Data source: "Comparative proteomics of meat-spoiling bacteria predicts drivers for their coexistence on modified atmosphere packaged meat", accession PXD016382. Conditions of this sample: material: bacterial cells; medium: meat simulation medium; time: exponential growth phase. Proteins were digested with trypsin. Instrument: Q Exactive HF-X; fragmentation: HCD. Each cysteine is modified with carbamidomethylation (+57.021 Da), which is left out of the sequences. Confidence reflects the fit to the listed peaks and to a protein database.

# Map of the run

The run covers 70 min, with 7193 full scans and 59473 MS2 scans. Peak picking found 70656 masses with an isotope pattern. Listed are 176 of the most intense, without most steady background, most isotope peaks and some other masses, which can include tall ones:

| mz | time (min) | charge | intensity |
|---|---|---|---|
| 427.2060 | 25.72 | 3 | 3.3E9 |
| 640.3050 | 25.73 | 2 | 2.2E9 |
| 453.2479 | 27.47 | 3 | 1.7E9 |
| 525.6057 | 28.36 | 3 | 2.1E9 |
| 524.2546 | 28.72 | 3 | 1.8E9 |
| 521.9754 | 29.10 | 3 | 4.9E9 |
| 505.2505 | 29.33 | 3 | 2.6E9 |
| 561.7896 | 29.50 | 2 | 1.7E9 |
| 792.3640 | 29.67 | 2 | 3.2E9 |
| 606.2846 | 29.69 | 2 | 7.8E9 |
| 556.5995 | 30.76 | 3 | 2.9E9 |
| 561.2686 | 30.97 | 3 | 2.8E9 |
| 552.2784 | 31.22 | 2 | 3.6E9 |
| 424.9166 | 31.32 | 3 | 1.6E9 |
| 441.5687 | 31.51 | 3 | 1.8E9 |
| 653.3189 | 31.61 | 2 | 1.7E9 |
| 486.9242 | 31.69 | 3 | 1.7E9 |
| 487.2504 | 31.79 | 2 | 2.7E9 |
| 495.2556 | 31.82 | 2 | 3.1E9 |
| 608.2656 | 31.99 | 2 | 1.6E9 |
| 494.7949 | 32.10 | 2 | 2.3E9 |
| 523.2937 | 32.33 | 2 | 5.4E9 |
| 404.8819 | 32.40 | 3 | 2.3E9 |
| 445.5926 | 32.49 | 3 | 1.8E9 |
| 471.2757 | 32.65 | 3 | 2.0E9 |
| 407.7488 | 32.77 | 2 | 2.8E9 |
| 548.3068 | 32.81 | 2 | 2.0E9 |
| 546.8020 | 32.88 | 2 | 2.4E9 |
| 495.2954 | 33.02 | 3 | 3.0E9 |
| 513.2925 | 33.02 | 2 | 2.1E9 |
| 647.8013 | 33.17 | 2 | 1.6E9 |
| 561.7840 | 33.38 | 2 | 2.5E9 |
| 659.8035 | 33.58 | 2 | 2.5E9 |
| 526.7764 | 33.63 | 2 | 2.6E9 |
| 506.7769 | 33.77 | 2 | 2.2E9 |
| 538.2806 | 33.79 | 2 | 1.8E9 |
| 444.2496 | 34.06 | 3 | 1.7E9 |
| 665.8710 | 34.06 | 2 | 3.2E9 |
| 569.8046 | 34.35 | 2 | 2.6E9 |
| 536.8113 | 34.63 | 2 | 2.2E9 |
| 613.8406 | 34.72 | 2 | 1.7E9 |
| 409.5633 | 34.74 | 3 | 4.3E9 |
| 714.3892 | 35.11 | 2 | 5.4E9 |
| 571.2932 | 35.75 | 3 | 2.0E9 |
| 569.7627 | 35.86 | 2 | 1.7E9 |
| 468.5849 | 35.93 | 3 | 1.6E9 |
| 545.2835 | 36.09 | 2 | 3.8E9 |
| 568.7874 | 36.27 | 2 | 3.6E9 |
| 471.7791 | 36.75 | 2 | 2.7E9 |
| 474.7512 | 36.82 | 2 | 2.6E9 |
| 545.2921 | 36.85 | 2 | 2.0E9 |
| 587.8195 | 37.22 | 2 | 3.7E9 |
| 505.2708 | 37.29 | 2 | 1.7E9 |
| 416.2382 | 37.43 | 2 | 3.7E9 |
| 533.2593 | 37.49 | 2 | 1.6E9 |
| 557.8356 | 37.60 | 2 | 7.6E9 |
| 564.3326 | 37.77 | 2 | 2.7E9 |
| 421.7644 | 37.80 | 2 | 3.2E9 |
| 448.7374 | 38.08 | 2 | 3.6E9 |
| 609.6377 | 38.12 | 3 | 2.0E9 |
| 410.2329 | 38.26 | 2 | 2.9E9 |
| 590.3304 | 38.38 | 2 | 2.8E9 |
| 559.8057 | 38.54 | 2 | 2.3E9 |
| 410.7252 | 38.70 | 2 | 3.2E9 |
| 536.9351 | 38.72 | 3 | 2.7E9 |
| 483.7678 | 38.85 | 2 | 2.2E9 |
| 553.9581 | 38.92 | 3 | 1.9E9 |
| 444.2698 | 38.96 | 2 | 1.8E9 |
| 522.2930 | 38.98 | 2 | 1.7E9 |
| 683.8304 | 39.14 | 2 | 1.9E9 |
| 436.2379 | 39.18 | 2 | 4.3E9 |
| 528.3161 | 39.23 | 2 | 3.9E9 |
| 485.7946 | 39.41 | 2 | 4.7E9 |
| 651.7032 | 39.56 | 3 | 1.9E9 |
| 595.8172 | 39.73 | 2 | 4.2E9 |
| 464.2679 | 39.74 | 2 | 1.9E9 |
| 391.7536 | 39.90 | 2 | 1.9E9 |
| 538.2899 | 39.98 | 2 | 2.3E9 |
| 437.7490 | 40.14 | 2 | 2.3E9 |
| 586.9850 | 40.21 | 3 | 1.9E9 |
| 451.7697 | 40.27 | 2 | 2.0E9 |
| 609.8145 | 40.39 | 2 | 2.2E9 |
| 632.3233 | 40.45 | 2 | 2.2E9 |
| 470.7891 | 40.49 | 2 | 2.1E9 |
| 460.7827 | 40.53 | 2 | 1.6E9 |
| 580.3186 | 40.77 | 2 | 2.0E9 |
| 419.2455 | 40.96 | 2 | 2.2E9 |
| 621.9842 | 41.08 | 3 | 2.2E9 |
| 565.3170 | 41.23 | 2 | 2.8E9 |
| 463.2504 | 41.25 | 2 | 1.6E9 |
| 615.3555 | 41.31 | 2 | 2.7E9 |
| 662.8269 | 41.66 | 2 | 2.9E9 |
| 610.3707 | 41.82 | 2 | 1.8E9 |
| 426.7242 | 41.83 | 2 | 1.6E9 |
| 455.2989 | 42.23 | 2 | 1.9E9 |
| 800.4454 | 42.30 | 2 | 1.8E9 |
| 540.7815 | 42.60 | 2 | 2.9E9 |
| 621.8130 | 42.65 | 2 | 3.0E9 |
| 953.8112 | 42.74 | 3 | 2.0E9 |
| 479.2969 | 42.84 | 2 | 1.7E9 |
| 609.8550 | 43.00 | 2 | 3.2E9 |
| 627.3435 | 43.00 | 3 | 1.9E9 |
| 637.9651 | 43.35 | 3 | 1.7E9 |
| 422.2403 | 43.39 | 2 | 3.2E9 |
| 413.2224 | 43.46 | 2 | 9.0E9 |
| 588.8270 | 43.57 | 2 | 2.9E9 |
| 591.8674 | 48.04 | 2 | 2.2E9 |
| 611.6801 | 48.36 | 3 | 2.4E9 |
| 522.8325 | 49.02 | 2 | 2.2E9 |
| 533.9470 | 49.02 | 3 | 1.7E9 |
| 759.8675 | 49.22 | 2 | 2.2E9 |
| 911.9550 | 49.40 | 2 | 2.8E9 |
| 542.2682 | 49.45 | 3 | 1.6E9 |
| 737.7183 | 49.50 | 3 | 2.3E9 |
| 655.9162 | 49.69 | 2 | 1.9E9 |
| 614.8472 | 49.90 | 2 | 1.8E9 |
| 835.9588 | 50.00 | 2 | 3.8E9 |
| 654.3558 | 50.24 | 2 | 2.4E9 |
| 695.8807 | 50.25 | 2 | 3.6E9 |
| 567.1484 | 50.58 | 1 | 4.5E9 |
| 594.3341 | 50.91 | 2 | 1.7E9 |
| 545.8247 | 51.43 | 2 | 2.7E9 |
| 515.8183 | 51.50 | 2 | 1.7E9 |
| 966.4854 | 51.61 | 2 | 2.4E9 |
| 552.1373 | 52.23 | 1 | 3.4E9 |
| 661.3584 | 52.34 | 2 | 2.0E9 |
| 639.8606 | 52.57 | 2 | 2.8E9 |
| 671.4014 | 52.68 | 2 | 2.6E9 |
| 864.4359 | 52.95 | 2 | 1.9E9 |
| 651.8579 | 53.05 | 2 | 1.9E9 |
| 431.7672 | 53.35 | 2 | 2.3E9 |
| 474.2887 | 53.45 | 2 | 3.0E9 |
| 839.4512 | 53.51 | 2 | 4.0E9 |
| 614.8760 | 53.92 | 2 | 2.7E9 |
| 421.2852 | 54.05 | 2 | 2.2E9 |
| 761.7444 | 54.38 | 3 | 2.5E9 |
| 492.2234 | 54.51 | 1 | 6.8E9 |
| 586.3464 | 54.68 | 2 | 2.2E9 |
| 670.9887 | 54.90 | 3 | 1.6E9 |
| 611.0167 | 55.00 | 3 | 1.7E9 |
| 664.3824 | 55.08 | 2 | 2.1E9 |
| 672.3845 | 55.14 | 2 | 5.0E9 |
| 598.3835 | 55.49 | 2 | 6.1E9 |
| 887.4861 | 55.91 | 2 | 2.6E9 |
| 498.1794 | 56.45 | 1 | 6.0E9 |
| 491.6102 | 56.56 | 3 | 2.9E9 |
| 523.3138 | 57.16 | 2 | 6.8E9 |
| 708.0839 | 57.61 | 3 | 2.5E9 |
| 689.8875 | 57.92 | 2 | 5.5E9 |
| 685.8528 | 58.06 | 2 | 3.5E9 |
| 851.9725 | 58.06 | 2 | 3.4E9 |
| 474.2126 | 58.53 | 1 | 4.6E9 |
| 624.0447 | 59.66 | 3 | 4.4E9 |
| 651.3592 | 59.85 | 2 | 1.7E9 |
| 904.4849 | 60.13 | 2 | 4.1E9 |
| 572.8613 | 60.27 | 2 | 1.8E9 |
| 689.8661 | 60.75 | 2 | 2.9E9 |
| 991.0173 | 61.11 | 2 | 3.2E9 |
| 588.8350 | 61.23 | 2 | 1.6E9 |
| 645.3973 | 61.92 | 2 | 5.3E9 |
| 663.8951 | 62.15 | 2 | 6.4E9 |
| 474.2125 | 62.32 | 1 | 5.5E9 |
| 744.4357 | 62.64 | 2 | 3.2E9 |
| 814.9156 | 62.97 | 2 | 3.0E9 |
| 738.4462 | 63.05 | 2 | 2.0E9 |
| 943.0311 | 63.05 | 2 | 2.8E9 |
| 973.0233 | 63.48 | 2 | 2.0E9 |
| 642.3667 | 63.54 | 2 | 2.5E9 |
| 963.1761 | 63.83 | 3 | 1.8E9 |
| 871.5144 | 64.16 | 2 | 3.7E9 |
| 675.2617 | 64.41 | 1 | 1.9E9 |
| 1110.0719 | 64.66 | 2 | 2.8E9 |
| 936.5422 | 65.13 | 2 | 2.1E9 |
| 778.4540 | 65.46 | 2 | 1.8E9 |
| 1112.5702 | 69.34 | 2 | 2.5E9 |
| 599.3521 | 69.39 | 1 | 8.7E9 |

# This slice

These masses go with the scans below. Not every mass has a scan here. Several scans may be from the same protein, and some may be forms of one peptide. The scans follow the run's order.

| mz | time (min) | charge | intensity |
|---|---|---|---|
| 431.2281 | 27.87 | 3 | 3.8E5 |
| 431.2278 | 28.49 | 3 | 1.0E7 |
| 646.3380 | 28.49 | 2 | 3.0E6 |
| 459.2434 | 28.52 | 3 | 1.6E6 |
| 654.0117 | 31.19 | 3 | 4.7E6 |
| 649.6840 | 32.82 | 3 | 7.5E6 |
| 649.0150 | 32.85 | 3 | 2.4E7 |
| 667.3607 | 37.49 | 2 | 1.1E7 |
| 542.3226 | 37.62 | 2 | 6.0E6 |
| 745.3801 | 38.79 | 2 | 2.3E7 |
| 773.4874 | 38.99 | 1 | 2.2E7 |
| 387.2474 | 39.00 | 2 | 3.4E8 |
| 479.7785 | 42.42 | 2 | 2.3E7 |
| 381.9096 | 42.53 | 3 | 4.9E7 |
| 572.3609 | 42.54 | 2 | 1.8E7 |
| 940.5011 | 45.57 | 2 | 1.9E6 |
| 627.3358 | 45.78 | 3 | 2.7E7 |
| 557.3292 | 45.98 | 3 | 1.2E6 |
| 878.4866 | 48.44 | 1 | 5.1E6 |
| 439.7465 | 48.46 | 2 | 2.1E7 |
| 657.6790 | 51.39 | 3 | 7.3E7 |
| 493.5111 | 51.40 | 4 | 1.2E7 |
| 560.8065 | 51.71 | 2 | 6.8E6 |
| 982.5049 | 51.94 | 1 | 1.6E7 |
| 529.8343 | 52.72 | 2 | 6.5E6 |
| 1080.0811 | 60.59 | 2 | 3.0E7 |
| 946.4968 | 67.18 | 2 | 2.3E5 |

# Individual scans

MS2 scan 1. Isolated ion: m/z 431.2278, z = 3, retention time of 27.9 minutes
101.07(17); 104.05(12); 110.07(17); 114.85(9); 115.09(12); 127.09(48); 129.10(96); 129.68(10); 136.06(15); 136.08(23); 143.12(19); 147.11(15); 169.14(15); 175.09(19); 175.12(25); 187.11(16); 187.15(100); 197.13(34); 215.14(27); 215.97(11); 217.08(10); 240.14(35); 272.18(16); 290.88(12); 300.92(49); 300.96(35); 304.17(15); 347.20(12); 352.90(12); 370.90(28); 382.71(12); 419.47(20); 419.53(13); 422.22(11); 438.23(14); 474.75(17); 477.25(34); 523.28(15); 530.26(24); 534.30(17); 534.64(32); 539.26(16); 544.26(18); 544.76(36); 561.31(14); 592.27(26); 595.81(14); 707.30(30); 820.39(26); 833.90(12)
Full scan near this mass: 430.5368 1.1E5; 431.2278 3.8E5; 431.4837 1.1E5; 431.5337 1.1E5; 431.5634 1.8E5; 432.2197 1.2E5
Labelled peaks: y1 +R 175.12; y4 +SNT 477.25; y5 +D 592.27; y6 +D 707.30; y7 +L 820.39; y8 2+ +K 474.75; y9 2+ +E 539.26; y10 2+ +L 595.81; b2 +TL 215.14; y9-H2O 2+ 530.26; b2-H2O 197.13; a2 187.15
Top hit: TLEKLDDSNTR (confident, 99%)

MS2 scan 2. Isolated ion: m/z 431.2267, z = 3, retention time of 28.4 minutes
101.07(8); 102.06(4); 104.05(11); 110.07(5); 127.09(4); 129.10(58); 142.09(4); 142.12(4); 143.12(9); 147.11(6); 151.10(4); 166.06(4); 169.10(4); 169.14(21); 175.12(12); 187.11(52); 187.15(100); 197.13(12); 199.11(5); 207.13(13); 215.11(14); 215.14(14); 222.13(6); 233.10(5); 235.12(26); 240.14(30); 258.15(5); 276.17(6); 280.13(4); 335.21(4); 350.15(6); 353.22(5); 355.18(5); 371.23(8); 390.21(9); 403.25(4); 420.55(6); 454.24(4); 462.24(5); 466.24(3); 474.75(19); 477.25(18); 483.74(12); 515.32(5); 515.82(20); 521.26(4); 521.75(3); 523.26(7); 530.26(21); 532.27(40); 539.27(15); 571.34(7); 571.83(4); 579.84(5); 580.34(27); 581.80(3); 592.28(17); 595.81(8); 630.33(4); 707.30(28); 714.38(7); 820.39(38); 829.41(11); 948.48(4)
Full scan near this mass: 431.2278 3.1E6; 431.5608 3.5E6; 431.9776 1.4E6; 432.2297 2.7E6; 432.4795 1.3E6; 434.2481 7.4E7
The same precursor as scan 1. Recurring here: scan 1's y1, y4, y5, y6, y7, y8 2+, y9 2+ and y10 2+.
Labelled peaks: y1 +R 175.12; y2 +T 276.17; y3 +N 390.21; y4 +S 477.25; y5 +D 592.28; y6 +D 707.30; y7 +L 820.39; y8 +K 948.48; y8 2+ 474.75; y9 2+ +E 539.27; y10 2+ +L 595.81; b2 +TL 215.14; y8-NH3 2+ 466.24; y9-H2O 2+ 530.26; b2-H2O 197.13; a2 187.15; internal LEK-H2O 353.22; internal LEK 371.23; imm E 102.06
Top hit: TLEKLDDSNTR (confident, 99%)

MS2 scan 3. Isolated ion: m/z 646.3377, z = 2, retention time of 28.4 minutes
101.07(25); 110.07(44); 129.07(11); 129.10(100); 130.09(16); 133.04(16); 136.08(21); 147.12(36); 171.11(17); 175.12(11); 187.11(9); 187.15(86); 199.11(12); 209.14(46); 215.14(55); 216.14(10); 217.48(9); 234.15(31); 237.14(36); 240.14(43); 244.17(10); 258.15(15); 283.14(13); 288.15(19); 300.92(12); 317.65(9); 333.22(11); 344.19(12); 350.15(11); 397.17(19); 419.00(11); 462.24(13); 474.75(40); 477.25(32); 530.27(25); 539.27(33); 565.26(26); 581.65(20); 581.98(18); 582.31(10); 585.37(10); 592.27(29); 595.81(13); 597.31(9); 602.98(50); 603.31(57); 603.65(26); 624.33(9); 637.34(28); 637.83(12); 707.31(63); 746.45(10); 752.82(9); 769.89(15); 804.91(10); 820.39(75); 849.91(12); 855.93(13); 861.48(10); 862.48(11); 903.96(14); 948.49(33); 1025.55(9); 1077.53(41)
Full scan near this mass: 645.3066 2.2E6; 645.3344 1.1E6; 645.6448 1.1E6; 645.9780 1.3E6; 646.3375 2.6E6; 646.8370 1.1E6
The same neutral mass as scan 1, in a different charge state. Recurring here: that scan's y1, y4, y5, y6, y7, y8 2+, y9 2+ and y10 2+.
Labelled peaks: y1 +R 175.12; y4 +SNT 477.25; y5 +D 592.27; y6 +D 707.31; y7 +L 820.39; y8 +K 948.49; y8 2+ 474.75; y9 +E 1077.53; y9 2+ 539.27; y10 2+ +L 595.81; b2 +TL 215.14; b3 +E 344.19; b5 +KL 585.37; y9-H2O 2+ 530.27; a2 187.15; precursor-H2O 2+ 637.34; precursor-NH3 2+ 637.83
Top hit: TLEKLDDSNTR (confident, 99%)

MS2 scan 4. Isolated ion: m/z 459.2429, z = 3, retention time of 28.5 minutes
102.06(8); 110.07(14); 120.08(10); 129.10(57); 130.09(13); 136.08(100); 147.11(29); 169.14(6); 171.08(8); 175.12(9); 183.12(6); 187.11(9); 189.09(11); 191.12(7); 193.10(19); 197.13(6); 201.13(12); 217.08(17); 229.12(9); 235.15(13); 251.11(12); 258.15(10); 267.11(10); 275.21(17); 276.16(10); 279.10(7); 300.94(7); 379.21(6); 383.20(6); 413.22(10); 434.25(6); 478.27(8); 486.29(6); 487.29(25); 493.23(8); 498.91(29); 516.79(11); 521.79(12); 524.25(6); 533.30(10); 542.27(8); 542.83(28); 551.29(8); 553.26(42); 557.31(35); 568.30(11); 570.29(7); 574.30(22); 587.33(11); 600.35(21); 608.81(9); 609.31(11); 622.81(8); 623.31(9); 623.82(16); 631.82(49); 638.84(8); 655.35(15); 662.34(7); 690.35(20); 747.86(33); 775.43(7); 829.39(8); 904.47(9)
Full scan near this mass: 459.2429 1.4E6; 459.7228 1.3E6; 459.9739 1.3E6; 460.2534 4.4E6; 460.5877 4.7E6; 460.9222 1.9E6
Labelled peaks: y1 +K 147.11; y2 +E 276.16; y4 +KE 533.30; y5 +E 662.34; y6 +L 775.43; y7 +E 904.47; y8 2+ +K 516.79; y9 2+ +D 574.30; y9 3+ 383.20; y10 2+ +N(deam) 631.82; b2 +LN(deam) 229.12; y1-H2O 129.10; y1-NH3 130.09; y2-H2O 258.15; y6-H2O 2+ 379.21; y10-H2O 2+ 622.81; y10-NH3 2+ 623.31; b9-NH3 2+ 542.27; a2 201.13; imm E 102.06
Top hit: LN(deam)DKELEKEEK (confident, 99%)

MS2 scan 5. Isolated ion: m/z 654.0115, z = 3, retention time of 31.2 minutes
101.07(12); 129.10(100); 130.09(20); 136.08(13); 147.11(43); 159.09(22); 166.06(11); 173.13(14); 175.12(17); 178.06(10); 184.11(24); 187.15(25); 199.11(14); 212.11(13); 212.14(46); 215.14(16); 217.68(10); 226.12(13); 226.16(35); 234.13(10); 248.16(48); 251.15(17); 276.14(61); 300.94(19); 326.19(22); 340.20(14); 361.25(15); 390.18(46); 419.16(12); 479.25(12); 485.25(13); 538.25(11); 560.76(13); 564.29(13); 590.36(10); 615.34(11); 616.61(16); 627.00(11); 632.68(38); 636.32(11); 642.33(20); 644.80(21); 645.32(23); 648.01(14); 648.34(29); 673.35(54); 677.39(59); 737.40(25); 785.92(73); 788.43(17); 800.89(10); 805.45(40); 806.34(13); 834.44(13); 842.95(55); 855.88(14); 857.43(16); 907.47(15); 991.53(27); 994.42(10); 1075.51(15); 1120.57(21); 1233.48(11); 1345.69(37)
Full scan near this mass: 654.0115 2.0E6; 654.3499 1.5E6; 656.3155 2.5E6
Labelled peaks: y1 +K 147.11; y2 +T 248.16; y3 +L 361.25; y5 +TQ 590.36; y6 +S 677.39; y7 +Q 805.45; y8 +W 991.53; y9 +E 1120.57; y11 +PQ 1345.69; y11 2+ 673.35; y12 2+ +K 737.40; y13 2+ +P 785.92; y14 2+ +N 842.95; b2 +M(ox)K 276.14; b3 +N 390.18; b5 +PK 615.34; b8 2+ +PQE 485.25; b10 2+ +WQ 642.33; y1-H2O 129.10; y1-NH3 130.09; y7-NH3 788.43; y14-NH3 2+ 834.44; b2-CH4SO 212.14; b3-CH4SO 326.19; precursor-CH4SO 3+ 632.68; precursor-H2O 3+ 648.01; precursor-NH3 3+ 648.34; internal NP-CO 184.11; internal LT-CO 187.15; internal NP 212.11; internal LT 215.14; internal PQ 226.12; internal PK 226.16; internal KNP 340.20; imm Q 101.07; imm W 159.09
Top hit: M(ox)KNPKPQEWQSTQLTK (confident, 99%)

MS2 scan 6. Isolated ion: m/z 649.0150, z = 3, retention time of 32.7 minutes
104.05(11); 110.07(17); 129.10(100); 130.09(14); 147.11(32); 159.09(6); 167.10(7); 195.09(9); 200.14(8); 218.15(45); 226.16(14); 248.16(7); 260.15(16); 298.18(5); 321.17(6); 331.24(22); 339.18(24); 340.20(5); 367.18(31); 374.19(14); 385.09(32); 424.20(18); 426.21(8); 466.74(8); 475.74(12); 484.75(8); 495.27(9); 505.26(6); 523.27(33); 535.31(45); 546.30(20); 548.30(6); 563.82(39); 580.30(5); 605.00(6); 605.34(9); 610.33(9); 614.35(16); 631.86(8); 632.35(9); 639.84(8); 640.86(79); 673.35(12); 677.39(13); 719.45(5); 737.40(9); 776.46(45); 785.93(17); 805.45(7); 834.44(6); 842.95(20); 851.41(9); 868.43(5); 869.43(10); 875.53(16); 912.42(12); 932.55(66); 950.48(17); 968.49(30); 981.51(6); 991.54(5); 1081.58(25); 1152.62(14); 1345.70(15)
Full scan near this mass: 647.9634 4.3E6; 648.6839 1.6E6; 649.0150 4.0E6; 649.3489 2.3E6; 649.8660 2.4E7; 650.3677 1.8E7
Labelled peaks: y1 +K 147.11; y2 +T 248.16; y6 677.39; y7 +Q 805.45; y8 +W 991.54; y11 +PQE 1345.70; y11 2+ 673.35; y12 2+ +K 737.40; y13 2+ +P 785.93; y14 2+ +N 842.95; y15 3+ +K 605.00; b2 +MK 260.15; b3 +N 374.19; y1-H2O 129.10; y1-NH3 130.09; y14-NH3 2+ 834.44; imm M 104.05; imm W 159.09; y15 3+ isotope 605.34
Top hit: MKNPKPQEWQSTQLTK with an M+1 precursor (confident, 99%)

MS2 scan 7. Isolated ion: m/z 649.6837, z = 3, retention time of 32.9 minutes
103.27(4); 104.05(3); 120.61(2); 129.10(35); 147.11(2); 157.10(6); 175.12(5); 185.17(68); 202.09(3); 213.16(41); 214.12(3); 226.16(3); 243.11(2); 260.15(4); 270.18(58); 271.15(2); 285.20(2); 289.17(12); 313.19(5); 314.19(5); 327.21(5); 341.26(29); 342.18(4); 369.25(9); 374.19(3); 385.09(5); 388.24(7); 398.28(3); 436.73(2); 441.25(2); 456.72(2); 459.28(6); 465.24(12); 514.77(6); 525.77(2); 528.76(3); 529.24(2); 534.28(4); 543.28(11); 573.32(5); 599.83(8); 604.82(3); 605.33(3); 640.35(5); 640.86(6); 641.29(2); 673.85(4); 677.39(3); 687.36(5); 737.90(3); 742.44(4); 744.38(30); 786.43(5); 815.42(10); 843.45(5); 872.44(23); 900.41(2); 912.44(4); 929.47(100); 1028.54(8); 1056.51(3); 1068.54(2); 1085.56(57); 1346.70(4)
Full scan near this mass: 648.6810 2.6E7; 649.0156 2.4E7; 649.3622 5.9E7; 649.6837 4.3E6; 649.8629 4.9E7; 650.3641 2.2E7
Labelled peaks: none made
Top hit: no reliable match

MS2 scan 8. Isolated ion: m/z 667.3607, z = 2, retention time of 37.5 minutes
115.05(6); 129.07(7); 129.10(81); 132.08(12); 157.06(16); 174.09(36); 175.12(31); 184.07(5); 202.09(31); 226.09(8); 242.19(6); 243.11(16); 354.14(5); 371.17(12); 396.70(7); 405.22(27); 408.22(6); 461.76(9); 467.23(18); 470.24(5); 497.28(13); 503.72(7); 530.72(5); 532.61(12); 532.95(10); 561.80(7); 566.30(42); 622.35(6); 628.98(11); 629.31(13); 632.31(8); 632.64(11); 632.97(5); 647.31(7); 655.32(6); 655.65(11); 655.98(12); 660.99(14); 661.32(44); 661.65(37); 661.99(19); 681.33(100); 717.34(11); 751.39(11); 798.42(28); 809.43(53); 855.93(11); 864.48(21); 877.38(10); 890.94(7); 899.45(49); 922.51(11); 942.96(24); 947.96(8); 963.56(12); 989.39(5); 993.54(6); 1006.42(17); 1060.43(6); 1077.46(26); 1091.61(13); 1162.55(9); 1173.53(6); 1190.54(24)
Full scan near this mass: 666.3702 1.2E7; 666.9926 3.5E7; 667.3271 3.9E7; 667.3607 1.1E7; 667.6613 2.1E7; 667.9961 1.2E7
Labelled peaks: y8 864.48; y11 +VAG 1091.61; b2 +NQ 243.11; b5 +VAG 470.24; b2-NH3 226.09
Top hit: NQVAGTIVETSSK (possible, 60%)

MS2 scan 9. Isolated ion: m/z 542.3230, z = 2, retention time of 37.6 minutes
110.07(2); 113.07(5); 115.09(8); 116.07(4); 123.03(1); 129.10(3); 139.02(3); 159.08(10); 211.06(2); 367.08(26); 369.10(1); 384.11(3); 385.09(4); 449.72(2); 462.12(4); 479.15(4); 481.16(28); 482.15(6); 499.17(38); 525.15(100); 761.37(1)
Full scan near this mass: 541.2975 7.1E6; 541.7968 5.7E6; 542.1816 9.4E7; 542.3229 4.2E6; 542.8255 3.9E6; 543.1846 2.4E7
Labelled peaks: none made
Top hit: GLVITGPNAGGK (possible, 50%)

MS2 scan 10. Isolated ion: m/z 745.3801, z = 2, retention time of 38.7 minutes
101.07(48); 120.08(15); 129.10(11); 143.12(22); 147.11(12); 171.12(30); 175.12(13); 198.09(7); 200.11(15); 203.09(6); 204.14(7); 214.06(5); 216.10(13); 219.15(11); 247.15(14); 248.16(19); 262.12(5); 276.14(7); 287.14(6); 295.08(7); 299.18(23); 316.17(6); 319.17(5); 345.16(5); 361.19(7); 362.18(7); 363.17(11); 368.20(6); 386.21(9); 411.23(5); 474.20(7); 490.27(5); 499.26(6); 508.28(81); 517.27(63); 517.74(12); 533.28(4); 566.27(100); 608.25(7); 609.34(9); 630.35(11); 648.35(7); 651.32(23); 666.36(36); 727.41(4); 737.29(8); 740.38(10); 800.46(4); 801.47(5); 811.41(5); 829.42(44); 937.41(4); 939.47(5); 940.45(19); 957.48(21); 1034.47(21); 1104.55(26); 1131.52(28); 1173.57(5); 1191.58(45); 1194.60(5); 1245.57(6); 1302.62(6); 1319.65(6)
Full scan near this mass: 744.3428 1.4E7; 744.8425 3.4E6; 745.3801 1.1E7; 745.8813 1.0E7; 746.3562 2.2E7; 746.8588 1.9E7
Labelled peaks: y1 +K 147.11; y2 +T 248.16; y3 +Y 411.23; y4 +P 508.28; y5 +T 609.34; y6 +G 666.36; y7 +Y 829.42; y8 +Q 957.48; y9 +F 1104.55; y10 +S 1191.58; y11 +Q 1319.65; b2 +VA 171.12; b3 +Q 299.18; b4 +S 386.21; b5 +F 533.28; y1-H2O 129.10; y4-H2O 490.27; y6-H2O 648.35; y7-H2O 811.41; y8-H2O 939.47; y8-NH3 940.45; y10-H2O 1173.57; y11-NH3 1302.62; y11-H2O 2+ 651.32; b4-H2O 368.20; a2 143.12; internal QS-H2O 198.09; internal AQ 200.11; internal QS 216.10; internal FQ 276.14; internal AQS 287.14; internal QSF-H2O 345.16; internal TPY 362.18; internal QSF 363.17; imm Q 101.07; imm F 120.08
Top hit: VAQSFQYGTPYTK (confident, 99%)
Probably co-isolated: VFNPPTVEGTCDR/2 at m/z 746.36, with y1 175.12; b2 247.15; b3 361.19; y5 608.25; y6 737.29; y8 937.41; y9 1034.47; y10 1131.52; y11 1245.57

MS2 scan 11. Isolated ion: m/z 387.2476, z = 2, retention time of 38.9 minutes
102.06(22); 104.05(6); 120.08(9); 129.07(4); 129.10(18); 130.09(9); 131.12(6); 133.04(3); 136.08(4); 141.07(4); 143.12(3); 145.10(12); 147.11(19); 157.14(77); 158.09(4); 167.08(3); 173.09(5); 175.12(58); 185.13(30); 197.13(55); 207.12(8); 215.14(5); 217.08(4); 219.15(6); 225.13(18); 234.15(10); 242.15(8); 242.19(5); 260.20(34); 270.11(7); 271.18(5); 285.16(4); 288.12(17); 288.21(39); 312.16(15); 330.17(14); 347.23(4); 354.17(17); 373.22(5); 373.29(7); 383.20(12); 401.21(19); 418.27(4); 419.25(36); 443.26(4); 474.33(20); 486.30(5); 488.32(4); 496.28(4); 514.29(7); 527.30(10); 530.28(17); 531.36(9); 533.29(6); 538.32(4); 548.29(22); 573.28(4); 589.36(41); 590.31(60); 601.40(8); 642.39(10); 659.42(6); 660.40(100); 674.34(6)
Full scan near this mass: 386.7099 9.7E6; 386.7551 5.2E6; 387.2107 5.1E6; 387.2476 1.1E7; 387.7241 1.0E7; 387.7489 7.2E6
Labelled peaks: y1 +K 147.11; y2 +L 260.20; y3 +L 373.29; y4 +T 474.33; y5 +D 589.36; y6 +A 660.40; b2 +IA 185.13; b4 +DT 401.21; b5 +L 514.29; y1-H2O 129.10; y1-NH3 130.09; y2-H2O 242.19; y6-H2O 642.39; b4-H2O 383.20; b5-H2O 496.28; a2 157.14; a4 373.22; a5 486.30; internal ADT-H2O 270.11; internal ADT 288.12; internal DTL-H2O 312.16; internal DTL 330.17; internal DTLL 443.26
Top hit: IADTLLK (confident, 98%)
Probably co-isolated: ALGNLMR/2 at m/z 387.72, with y1 175.12; b3 242.15; y3 419.25; y4 533.29; y5 590.31

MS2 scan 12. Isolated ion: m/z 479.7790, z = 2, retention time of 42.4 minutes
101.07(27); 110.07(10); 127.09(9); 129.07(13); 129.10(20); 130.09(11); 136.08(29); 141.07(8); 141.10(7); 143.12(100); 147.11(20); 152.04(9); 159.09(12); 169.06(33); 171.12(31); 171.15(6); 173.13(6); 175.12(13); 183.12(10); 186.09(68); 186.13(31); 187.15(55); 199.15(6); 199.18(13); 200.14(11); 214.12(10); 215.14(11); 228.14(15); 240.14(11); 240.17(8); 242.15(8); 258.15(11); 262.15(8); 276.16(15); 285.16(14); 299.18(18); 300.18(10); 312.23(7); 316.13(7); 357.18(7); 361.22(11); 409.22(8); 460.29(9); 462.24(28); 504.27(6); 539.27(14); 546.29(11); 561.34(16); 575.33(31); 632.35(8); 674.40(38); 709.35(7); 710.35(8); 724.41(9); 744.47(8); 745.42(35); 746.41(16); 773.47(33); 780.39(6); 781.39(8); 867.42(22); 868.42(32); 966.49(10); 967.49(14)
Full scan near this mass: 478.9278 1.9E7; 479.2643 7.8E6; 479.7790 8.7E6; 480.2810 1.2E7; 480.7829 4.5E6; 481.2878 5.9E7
Labelled peaks: y1 +K 147.11; y2 +E 276.16; y3 +W 462.24; y4 +L 575.33; y5 +V 674.40; y6 +V 773.47; b2 +GQ 186.09; b3 +V 285.16; y1-H2O 129.10; y1-NH3 130.09; y2-H2O 258.15; b2-NH3 169.06; internal VVL 312.23; imm Q 101.07; imm W 159.09
Top hit: GQVVLWEK (confident, 99%)
Probably co-isolated: AVGLQVSAYHFSR/3 at m/z 478.93, with b2 171.12; y1 175.12; b3 228.14; y2 262.15; y3 409.22; y4 546.29; y5 709.35; y6 780.39; y7 867.42; y8 966.49

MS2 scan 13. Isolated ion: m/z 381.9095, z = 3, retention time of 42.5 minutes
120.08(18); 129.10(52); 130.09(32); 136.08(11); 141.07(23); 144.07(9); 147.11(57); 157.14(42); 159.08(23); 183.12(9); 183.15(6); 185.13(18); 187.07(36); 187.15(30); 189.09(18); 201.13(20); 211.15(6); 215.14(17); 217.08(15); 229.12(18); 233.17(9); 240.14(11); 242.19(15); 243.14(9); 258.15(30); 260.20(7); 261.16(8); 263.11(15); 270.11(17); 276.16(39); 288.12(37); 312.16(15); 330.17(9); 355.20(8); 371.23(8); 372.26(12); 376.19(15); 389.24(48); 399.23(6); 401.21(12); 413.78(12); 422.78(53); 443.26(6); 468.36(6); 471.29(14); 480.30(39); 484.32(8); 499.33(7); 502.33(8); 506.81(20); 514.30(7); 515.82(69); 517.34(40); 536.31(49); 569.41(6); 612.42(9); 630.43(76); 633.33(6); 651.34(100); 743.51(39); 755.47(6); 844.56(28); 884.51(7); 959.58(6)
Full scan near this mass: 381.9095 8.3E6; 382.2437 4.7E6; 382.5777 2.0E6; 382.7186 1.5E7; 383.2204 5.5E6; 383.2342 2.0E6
Relative to scan 11, this peptide measures about 370.23 Da heavier. Recurring here: that scan's b2, b4, b5 and y1. Shifted by that mass: that scan's y2 to 630.43 (y5 here), y3 to 743.51 (y6 here), y4 to 844.56 (y7 here), y5 to 959.58 (y8 here).
Labelled peaks: y1 +K 147.11; y2 +E 276.16; y3 +L 389.24; y4 +K 517.34; y5 +L 630.43; y6 +L 743.51; y6 2+ 372.26; y7 +T 844.56; y7 2+ 422.78; y8 +D 959.58; y8 2+ 480.30; y9 2+ +A 515.82; b2 +IA 185.13; b4 +DT 401.21; b5 +L 514.30; b7 +LK 755.47; y1-H2O 129.10; y1-NH3 130.09; y2-H2O 258.15; y3-H2O 371.23; y4-H2O 499.33; y5-H2O 612.42; y7-H2O 2+ 413.78; y8-H2O 2+ 471.29; y9-H2O 2+ 506.81; a2 157.14; internal AD-CO 159.08; internal AD 187.07; internal TL-CO 187.15; internal DT-CO 189.09; internal TL 215.14; internal DT 217.08; internal LK 242.19; internal LE 243.14; internal ADT-H2O 270.11; internal ADT 288.12; internal DTL-H2O 312.16; internal DTL 330.17; internal DTLL 443.26; internal LLKL 468.36; internal LKLE 484.32
Top hit: IADTLLKLEK (confident, 99%)

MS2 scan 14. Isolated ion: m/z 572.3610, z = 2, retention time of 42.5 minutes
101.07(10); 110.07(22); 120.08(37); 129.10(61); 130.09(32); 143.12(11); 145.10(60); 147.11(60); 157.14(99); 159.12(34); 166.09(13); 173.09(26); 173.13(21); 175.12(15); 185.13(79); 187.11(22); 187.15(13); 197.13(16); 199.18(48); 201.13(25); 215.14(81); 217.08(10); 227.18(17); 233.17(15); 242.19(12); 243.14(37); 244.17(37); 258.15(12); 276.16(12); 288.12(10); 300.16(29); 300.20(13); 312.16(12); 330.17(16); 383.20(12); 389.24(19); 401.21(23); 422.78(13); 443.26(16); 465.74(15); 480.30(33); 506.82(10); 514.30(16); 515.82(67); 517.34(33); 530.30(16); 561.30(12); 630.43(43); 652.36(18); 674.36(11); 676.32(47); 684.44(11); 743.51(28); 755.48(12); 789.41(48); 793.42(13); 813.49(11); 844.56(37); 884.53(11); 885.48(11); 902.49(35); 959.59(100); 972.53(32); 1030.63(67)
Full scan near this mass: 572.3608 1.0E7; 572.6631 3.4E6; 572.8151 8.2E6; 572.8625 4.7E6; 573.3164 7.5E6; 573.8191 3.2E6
The same neutral mass as scan 13, in a different charge state and at about the same time. The peaks in common include scan 13's y4, y5, y6, y7, y7 2+, y8, y8 2+ and y9 2+.
Labelled peaks: y1 +K 147.11; y2 +E 276.16; y3 +L 389.24; y4 +K 517.34; y5 +L 630.43; y6 +L 743.51; y7 +T 844.56; y7 2+ 422.78; y8 +D 959.59; y8 2+ 480.30; y9 +A 1030.63; y9 2+ 515.82; b2 +IA 185.13; b3 +D 300.16; b4 +T 401.21; b5 +L 514.30; b7 +LK 755.48; y1-H2O 129.10; y1-NH3 130.09; y2-H2O 258.15; y9-H2O 2+ 506.82; b4-H2O 383.20; a2 157.14; internal TL-CO 187.15; internal TL-H2O 197.13; internal LL-CO 199.18; internal TL 215.14; internal DT 217.08; internal LL 227.18; internal LK 242.19; internal ADT 288.12; internal DTL-H2O 312.16; internal DTL 330.17; internal DTLL 443.26
Top hit: IADTLLKLEK (confident, 99%)
Probably co-isolated: EIIIDEDAVK/2 at m/z 572.82, with b2 243.14; y5 561.30; y6 676.32; y7 789.41; y8 902.49

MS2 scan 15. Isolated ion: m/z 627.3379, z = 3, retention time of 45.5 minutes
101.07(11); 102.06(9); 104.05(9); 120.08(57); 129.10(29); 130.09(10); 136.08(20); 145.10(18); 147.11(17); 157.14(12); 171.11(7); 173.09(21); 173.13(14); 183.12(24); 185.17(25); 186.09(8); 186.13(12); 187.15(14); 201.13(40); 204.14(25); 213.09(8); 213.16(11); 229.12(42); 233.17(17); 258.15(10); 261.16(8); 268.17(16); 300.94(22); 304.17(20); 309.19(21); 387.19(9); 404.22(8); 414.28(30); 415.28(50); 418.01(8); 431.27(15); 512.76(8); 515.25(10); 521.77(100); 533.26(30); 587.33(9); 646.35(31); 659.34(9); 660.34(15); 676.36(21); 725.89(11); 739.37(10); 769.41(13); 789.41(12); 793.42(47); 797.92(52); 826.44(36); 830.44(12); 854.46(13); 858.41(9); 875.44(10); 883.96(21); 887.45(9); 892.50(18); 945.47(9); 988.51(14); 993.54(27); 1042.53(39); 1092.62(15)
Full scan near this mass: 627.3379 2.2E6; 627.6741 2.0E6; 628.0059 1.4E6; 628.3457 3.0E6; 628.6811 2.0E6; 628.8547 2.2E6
Labelled peaks: y1 +K 147.11; y3 +QE 404.22; y4 +E 533.26; y5 +I 646.35; y6 +F 793.42; y8 +TV 993.54; y9 +V 1092.62; y14 2+ 826.44; y15 2+ +D 883.96; b2 +LD 229.12; b8 887.45; b9 +T 988.51; y1-H2O 129.10; y1-NH3 130.09; y2-H2O 258.15; y3-NH3 387.19; y4-H2O 515.25; a2 201.13; imm Q 101.07; imm E 102.06; imm F 120.08
Top hit: LDSTENKVTVFIEQEK (confident, 99%)

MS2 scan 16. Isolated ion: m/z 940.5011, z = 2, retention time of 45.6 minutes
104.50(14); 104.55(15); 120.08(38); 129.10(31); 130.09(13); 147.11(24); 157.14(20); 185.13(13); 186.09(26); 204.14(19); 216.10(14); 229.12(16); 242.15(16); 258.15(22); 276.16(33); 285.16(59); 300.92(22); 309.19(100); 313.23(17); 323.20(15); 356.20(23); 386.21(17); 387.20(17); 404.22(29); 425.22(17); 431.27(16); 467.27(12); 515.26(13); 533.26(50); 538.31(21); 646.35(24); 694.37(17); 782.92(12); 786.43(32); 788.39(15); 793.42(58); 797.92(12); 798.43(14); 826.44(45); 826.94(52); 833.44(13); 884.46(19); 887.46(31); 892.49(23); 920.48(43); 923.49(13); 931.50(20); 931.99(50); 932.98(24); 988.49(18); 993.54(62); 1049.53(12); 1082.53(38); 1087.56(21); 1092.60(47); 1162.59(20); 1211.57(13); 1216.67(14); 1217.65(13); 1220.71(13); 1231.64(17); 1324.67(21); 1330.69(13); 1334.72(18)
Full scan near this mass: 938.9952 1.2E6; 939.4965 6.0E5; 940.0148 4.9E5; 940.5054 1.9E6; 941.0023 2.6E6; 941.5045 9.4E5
Same neutral mass as scan 15, in a different charge state and at about the same time. Recurring here: that scan's y1, y3, y4, y5, y6, y8, y9 and y14 2+.
Labelled peaks: y1 +K 147.11; y2 +E 276.16; y3 +Q 404.22; y4 +E 533.26; y5 +I 646.35; y6 +F 793.42; y7 +V 892.49; y8 +T 993.54; y9 +V 1092.60; y10 +K 1220.71; y13 2+ +TEN 782.92; y14 2+ +S 826.44; b2 +LD 229.12; b7 788.39; b8 +V 887.46; b9 +T 988.49; b10 +V 1087.56; y1-H2O 129.10; y1-NH3 130.09; y2-H2O 258.15; y3-H2O 386.21; y3-NH3 387.20; y4-H2O 515.26; b12-NH3 1330.69; precursor-H2O 2+ 931.50; precursor-NH3 2+ 931.99; imm F 120.08; y14 2+ isotope 826.94
Top hit: LDSTENKVTVFIEQEK (confident, 99%)

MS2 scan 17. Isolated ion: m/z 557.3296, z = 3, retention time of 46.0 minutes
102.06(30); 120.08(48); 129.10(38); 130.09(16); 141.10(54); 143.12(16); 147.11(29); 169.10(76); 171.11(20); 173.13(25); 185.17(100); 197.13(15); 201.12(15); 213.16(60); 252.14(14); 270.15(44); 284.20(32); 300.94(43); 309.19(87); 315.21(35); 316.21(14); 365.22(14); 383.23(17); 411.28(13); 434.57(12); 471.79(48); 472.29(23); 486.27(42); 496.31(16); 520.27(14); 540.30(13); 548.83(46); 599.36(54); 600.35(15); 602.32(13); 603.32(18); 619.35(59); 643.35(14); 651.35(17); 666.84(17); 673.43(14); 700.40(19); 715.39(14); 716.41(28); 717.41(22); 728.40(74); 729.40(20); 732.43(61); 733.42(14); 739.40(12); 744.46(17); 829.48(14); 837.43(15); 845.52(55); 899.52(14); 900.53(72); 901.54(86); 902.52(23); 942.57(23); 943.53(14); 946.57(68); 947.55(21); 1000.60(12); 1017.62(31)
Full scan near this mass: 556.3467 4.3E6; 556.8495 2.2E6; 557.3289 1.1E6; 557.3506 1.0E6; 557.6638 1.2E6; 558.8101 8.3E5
Labelled peaks: y1 +K 147.11; y3 2+ +VV 173.13; y6 +NLT 673.43; y7 +A 744.46; y8 +T 845.52; y9 +P 942.57; y9 2+ 471.79; b4 486.27; b5 +L 599.36; b6 +E 728.40; y1-H2O 129.10; y1-NH3 130.09; imm E 102.06
Top hit: RLDTLEPTANLTVVK (confident, 99%)

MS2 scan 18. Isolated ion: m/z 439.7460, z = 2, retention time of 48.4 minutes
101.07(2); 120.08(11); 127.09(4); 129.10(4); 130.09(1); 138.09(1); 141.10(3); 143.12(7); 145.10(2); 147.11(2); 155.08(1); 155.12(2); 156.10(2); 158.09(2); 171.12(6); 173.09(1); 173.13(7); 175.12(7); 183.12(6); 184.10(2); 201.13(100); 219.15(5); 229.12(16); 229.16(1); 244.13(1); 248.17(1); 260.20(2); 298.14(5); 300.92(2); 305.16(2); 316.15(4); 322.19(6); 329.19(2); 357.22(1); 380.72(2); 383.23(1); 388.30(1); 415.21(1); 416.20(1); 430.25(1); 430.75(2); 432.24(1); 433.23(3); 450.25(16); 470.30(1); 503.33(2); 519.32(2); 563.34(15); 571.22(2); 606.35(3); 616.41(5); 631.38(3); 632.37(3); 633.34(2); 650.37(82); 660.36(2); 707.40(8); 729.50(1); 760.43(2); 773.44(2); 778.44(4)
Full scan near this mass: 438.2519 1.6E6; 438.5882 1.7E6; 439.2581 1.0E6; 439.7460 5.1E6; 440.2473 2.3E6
Labelled peaks: y1 +R 175.12; y2 +F 322.19; y3 +Q 450.25; y4 +L 563.34; y5 +S 650.37; b2 +DL 229.12; b3 +S 316.15; y1-NH3 158.09; y2-NH3 305.16; y3-H2O 432.24; y3-NH3 433.23; y5-NH3 633.34; b3-H2O 298.14; a2 201.13; internal SLQ 329.19; imm Q 101.07; imm F 120.08
Top hit: DLSLQFR (confident, 99%)

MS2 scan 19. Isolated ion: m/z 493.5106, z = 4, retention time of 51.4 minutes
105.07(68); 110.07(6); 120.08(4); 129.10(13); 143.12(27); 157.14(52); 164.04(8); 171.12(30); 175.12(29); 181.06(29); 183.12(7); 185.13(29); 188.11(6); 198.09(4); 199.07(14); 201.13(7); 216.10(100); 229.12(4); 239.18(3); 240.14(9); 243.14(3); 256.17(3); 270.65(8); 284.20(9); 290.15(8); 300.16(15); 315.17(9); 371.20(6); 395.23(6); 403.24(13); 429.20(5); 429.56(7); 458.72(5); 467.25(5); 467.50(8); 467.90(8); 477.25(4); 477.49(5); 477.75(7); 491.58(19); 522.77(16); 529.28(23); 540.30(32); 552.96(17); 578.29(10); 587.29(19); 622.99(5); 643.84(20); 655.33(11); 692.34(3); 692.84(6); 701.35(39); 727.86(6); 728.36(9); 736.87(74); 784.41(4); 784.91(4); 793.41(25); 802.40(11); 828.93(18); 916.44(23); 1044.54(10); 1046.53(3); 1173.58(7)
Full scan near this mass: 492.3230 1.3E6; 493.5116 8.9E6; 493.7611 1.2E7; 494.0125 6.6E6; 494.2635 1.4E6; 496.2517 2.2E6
Labelled peaks: y1 +R 175.12; y2 +D 290.15; y3 +L 403.24; y4 +H 540.30; y4 2+ 270.65; y5 +D 655.33; y6 +F 802.40; y7 +N 916.44; y7 2+ 458.72; y8 +K 1044.54; y8 2+ 522.77; y9 +E 1173.58; y9 2+ 587.29; y10 2+ +I 643.84; y10 3+ 429.56; y11 2+ +D 701.35; y11 3+ 467.90; y12 2+ +A 736.87; y12 3+ 491.58; y13 2+ +L 793.41; y13 3+ 529.28; y14 2+ +A 828.93; y14 3+ 552.96; b2 +SQ 216.10; b3 +V 315.17; b14 2+ 784.91; y9-H2O 2+ 578.29; y11-H2O 2+ 692.34; y12-H2O 2+ 727.86; y12-NH3 2+ 728.36; y13-H2O 2+ 784.41; b2-H2O 198.09; b2-NH3 199.07; a2 188.11; internal VA-CO 143.12; internal AL-CO 157.14; internal VA 171.12; internal AL 185.13; internal DI-CO 201.13; internal DI 229.12; internal IE 243.14; internal ALA 256.17; internal VAL 284.20; internal LAD 300.16; internal ALAD 371.20; internal ADIE 429.20; imm H 110.07; imm F 120.08
Top hit: SQVALADIEKNFDHLDR (confident, 99%)

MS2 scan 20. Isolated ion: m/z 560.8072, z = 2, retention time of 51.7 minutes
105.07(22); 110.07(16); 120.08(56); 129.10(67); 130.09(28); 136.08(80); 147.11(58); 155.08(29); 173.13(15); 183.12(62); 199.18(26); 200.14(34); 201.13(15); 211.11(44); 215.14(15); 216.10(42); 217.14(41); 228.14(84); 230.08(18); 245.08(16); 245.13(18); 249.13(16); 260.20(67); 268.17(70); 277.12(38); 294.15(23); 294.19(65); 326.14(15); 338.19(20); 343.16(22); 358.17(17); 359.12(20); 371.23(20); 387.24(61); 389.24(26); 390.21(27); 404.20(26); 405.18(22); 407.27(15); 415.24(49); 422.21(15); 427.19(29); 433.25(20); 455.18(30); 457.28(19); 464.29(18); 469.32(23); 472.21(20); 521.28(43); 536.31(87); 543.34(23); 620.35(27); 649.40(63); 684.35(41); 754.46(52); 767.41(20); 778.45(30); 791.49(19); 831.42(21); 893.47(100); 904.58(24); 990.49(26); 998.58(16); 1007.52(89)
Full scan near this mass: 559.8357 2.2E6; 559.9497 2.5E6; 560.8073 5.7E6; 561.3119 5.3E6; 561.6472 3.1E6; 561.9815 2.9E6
Labelled peaks: y1 +K 147.11; y2 +L 260.20; y3 +E 389.24; y4 +F 536.31; y5 +I 649.40; y6 +E 778.45; y7 +D 893.47; y8 +N 1007.52; b2 +LN 228.14; b3 +D 343.16; b4 +E 472.21; y1-H2O 129.10; y1-NH3 130.09; y3-H2O 371.23; y8-NH3 990.49; b2-NH3 211.11; b3-NH3 326.14; b4-NH3 455.18; a2 200.14; internal DEI 358.17; internal NDE 359.12; internal EIF 390.21; imm F 120.08
Top hit: LNDEIFELK (confident, 99%)
Probably co-isolated: KLNILDGPFYVQM(ox)K/3 at m/z 561.31, with y2 294.15; y3 422.21; b4 469.32; y4 521.28; y5 684.35; b7 754.46; y6 831.42; b9 998.58

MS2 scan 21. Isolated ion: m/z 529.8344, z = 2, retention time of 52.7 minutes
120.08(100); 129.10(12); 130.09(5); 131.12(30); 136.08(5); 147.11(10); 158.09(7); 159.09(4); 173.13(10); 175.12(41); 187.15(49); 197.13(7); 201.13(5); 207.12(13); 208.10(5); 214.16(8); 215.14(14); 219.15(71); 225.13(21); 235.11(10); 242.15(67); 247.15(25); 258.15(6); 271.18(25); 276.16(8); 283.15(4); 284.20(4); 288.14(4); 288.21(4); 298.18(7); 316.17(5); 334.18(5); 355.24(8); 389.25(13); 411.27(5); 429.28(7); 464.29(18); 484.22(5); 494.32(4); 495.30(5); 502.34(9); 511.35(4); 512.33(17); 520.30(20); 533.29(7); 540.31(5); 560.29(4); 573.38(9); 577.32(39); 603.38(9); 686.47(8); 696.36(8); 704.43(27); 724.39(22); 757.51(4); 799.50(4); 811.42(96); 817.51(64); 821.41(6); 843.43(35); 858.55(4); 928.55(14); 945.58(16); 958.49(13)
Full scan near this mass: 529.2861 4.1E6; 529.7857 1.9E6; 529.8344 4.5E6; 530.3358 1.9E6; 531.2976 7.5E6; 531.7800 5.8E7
Labelled peaks: y1 +K 147.11; y2 +E 276.16; y3 +L 389.25; y5 +TL 603.38; y6 +T 704.43; y7 +L 817.51; y8 +Q 945.58; b2 +IQ 242.15; b3 +L 355.24; y1-H2O 129.10; y1-NH3 130.09; y2-H2O 258.15; y7-H2O 799.50; y8-NH3 928.55; y8-H2O 2+ 464.29; b2-NH3 225.13; b5-NH3 540.31; a2 214.16; internal LTTL 429.28
Top hit: IQLTTLLEK (confident, 99%)
Probably co-isolated: VFSFGPTFR/2 at m/z 529.29, with y1 175.12; b2 247.15; b3 334.18; y4 520.30; y5 577.32; y6 724.39; y7 811.42; y8 958.49

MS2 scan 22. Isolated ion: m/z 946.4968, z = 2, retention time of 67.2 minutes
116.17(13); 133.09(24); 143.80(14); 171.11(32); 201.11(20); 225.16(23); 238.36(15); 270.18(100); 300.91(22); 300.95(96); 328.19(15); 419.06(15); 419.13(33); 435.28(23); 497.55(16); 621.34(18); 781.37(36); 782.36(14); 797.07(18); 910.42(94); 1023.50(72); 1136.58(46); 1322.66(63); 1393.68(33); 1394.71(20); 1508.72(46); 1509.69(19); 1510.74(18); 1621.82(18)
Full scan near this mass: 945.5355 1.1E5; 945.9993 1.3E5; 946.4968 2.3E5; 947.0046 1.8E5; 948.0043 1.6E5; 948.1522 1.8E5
Labelled peaks: y3 +FLR 435.28; y5 +AD 621.34; y6 +C 781.37; y7 +E 910.42; y8 +I 1023.50; y9 +L 1136.58; y11 +GE 1322.66; y12 +A 1393.68; y13 +D 1508.72; y14 +L 1621.82; b2 +GL 171.11; b3 +V 270.18
Top hit: GLVLDAGELIECADFLR with an M+1 precursor (confident, 99%)

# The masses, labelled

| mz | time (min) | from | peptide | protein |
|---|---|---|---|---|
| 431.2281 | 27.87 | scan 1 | TLEKLDDSNTR | Uncharacterized protein (A0A7Z8G4F7) |
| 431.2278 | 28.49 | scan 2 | TLEKLDDSNTR | Uncharacterized protein (A0A7Z8G4F7) |
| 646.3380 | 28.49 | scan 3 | TLEKLDDSNTR | Uncharacterized protein (A0A7Z8G4F7) |
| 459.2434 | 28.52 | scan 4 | LN(deam)DKELEKEEK | Uncharacterized protein (A0A7Z8G4F7) |
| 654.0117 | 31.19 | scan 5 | M(ox)KNPKPQEWQSTQLTK | nrdG |
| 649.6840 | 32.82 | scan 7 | unknown | - |
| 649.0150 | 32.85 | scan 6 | MKNPKPQEWQSTQLTK with an M+1 precursor | nrdG |
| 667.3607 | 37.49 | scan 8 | NQVAGTIVETSSK (uncertain) | Mannonate oxidoreductase (A0A7Z8G584), if the peptide is right |
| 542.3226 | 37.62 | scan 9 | GLVITGPNAGGK (uncertain) | Mannonate oxidoreductase (A0A7Z8G584), if the peptide is right |
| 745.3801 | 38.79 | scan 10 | VAQSFQYGTPYTK | nrdG |
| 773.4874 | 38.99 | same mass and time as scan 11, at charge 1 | IADTLLK | Uncharacterized protein (A0A7Z8G4F7) |
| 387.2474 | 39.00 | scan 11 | IADTLLK | Uncharacterized protein (A0A7Z8G4F7) |
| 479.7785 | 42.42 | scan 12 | GQVVLWEK | nrdG |
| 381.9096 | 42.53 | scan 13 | IADTLLKLEK | Uncharacterized protein (A0A7Z8G4F7) |
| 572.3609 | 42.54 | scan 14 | IADTLLKLEK | Uncharacterized protein (A0A7Z8G4F7) |
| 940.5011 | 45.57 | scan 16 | LDSTENKVTVFIEQEK | Uncharacterized protein (A0A7Z8G4F7) |
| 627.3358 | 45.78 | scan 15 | LDSTENKVTVFIEQEK | Uncharacterized protein (A0A7Z8G4F7) |
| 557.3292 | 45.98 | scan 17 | RLDTLEPTANLTVVK | Mannonate oxidoreductase (A0A7Z8G584) |
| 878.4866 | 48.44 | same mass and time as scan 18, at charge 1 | DLSLQFR | nrdG |
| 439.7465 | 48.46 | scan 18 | DLSLQFR | nrdG |
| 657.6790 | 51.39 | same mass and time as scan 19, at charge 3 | SQVALADIEKNFDHLDR | Uncharacterized protein (A0A7Z8G4F7) |
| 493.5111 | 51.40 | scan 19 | SQVALADIEKNFDHLDR | Uncharacterized protein (A0A7Z8G4F7) |
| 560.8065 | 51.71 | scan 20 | LNDEIFELK | Mannonate oxidoreductase (A0A7Z8G584) |
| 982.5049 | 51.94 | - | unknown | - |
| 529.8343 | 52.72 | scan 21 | IQLTTLLEK | Mannonate oxidoreductase (A0A7Z8G584) |
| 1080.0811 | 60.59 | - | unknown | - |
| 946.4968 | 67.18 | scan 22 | GLVLDAGELIECADFLR with an M+1 precursor | Mannonate oxidoreductase (A0A7Z8G584) |

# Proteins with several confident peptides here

- Scans 1, 2, 3, 4, 11, 13, 14, 15, 16 and 19: 6 peptides of Uncharacterized protein (CKN69_11405, A0A7Z8G4F7). These scans cover residues 15-24, 29-44, 62-72 and 81-108 of its 135 residues.
- Scans 5, 6, 10, 12 and 18: 4 peptides of Anaerobic ribonucleoside-triphosphate reductase-activating protein (nrdG, A0A2R8A008). These scans cover residues 1-16, 53-65, 153-159 and 176-183 of its 187 residues.
- Scans 17, 20, 21 and 22: 4 peptides of Mannonate oxidoreductase (CKN69_07885, A0A7Z8G584). These scans cover residues 9-17, 30-44, 81-97 and 229-237 of its 633 residues. Scans 8 and 9 may belong here too.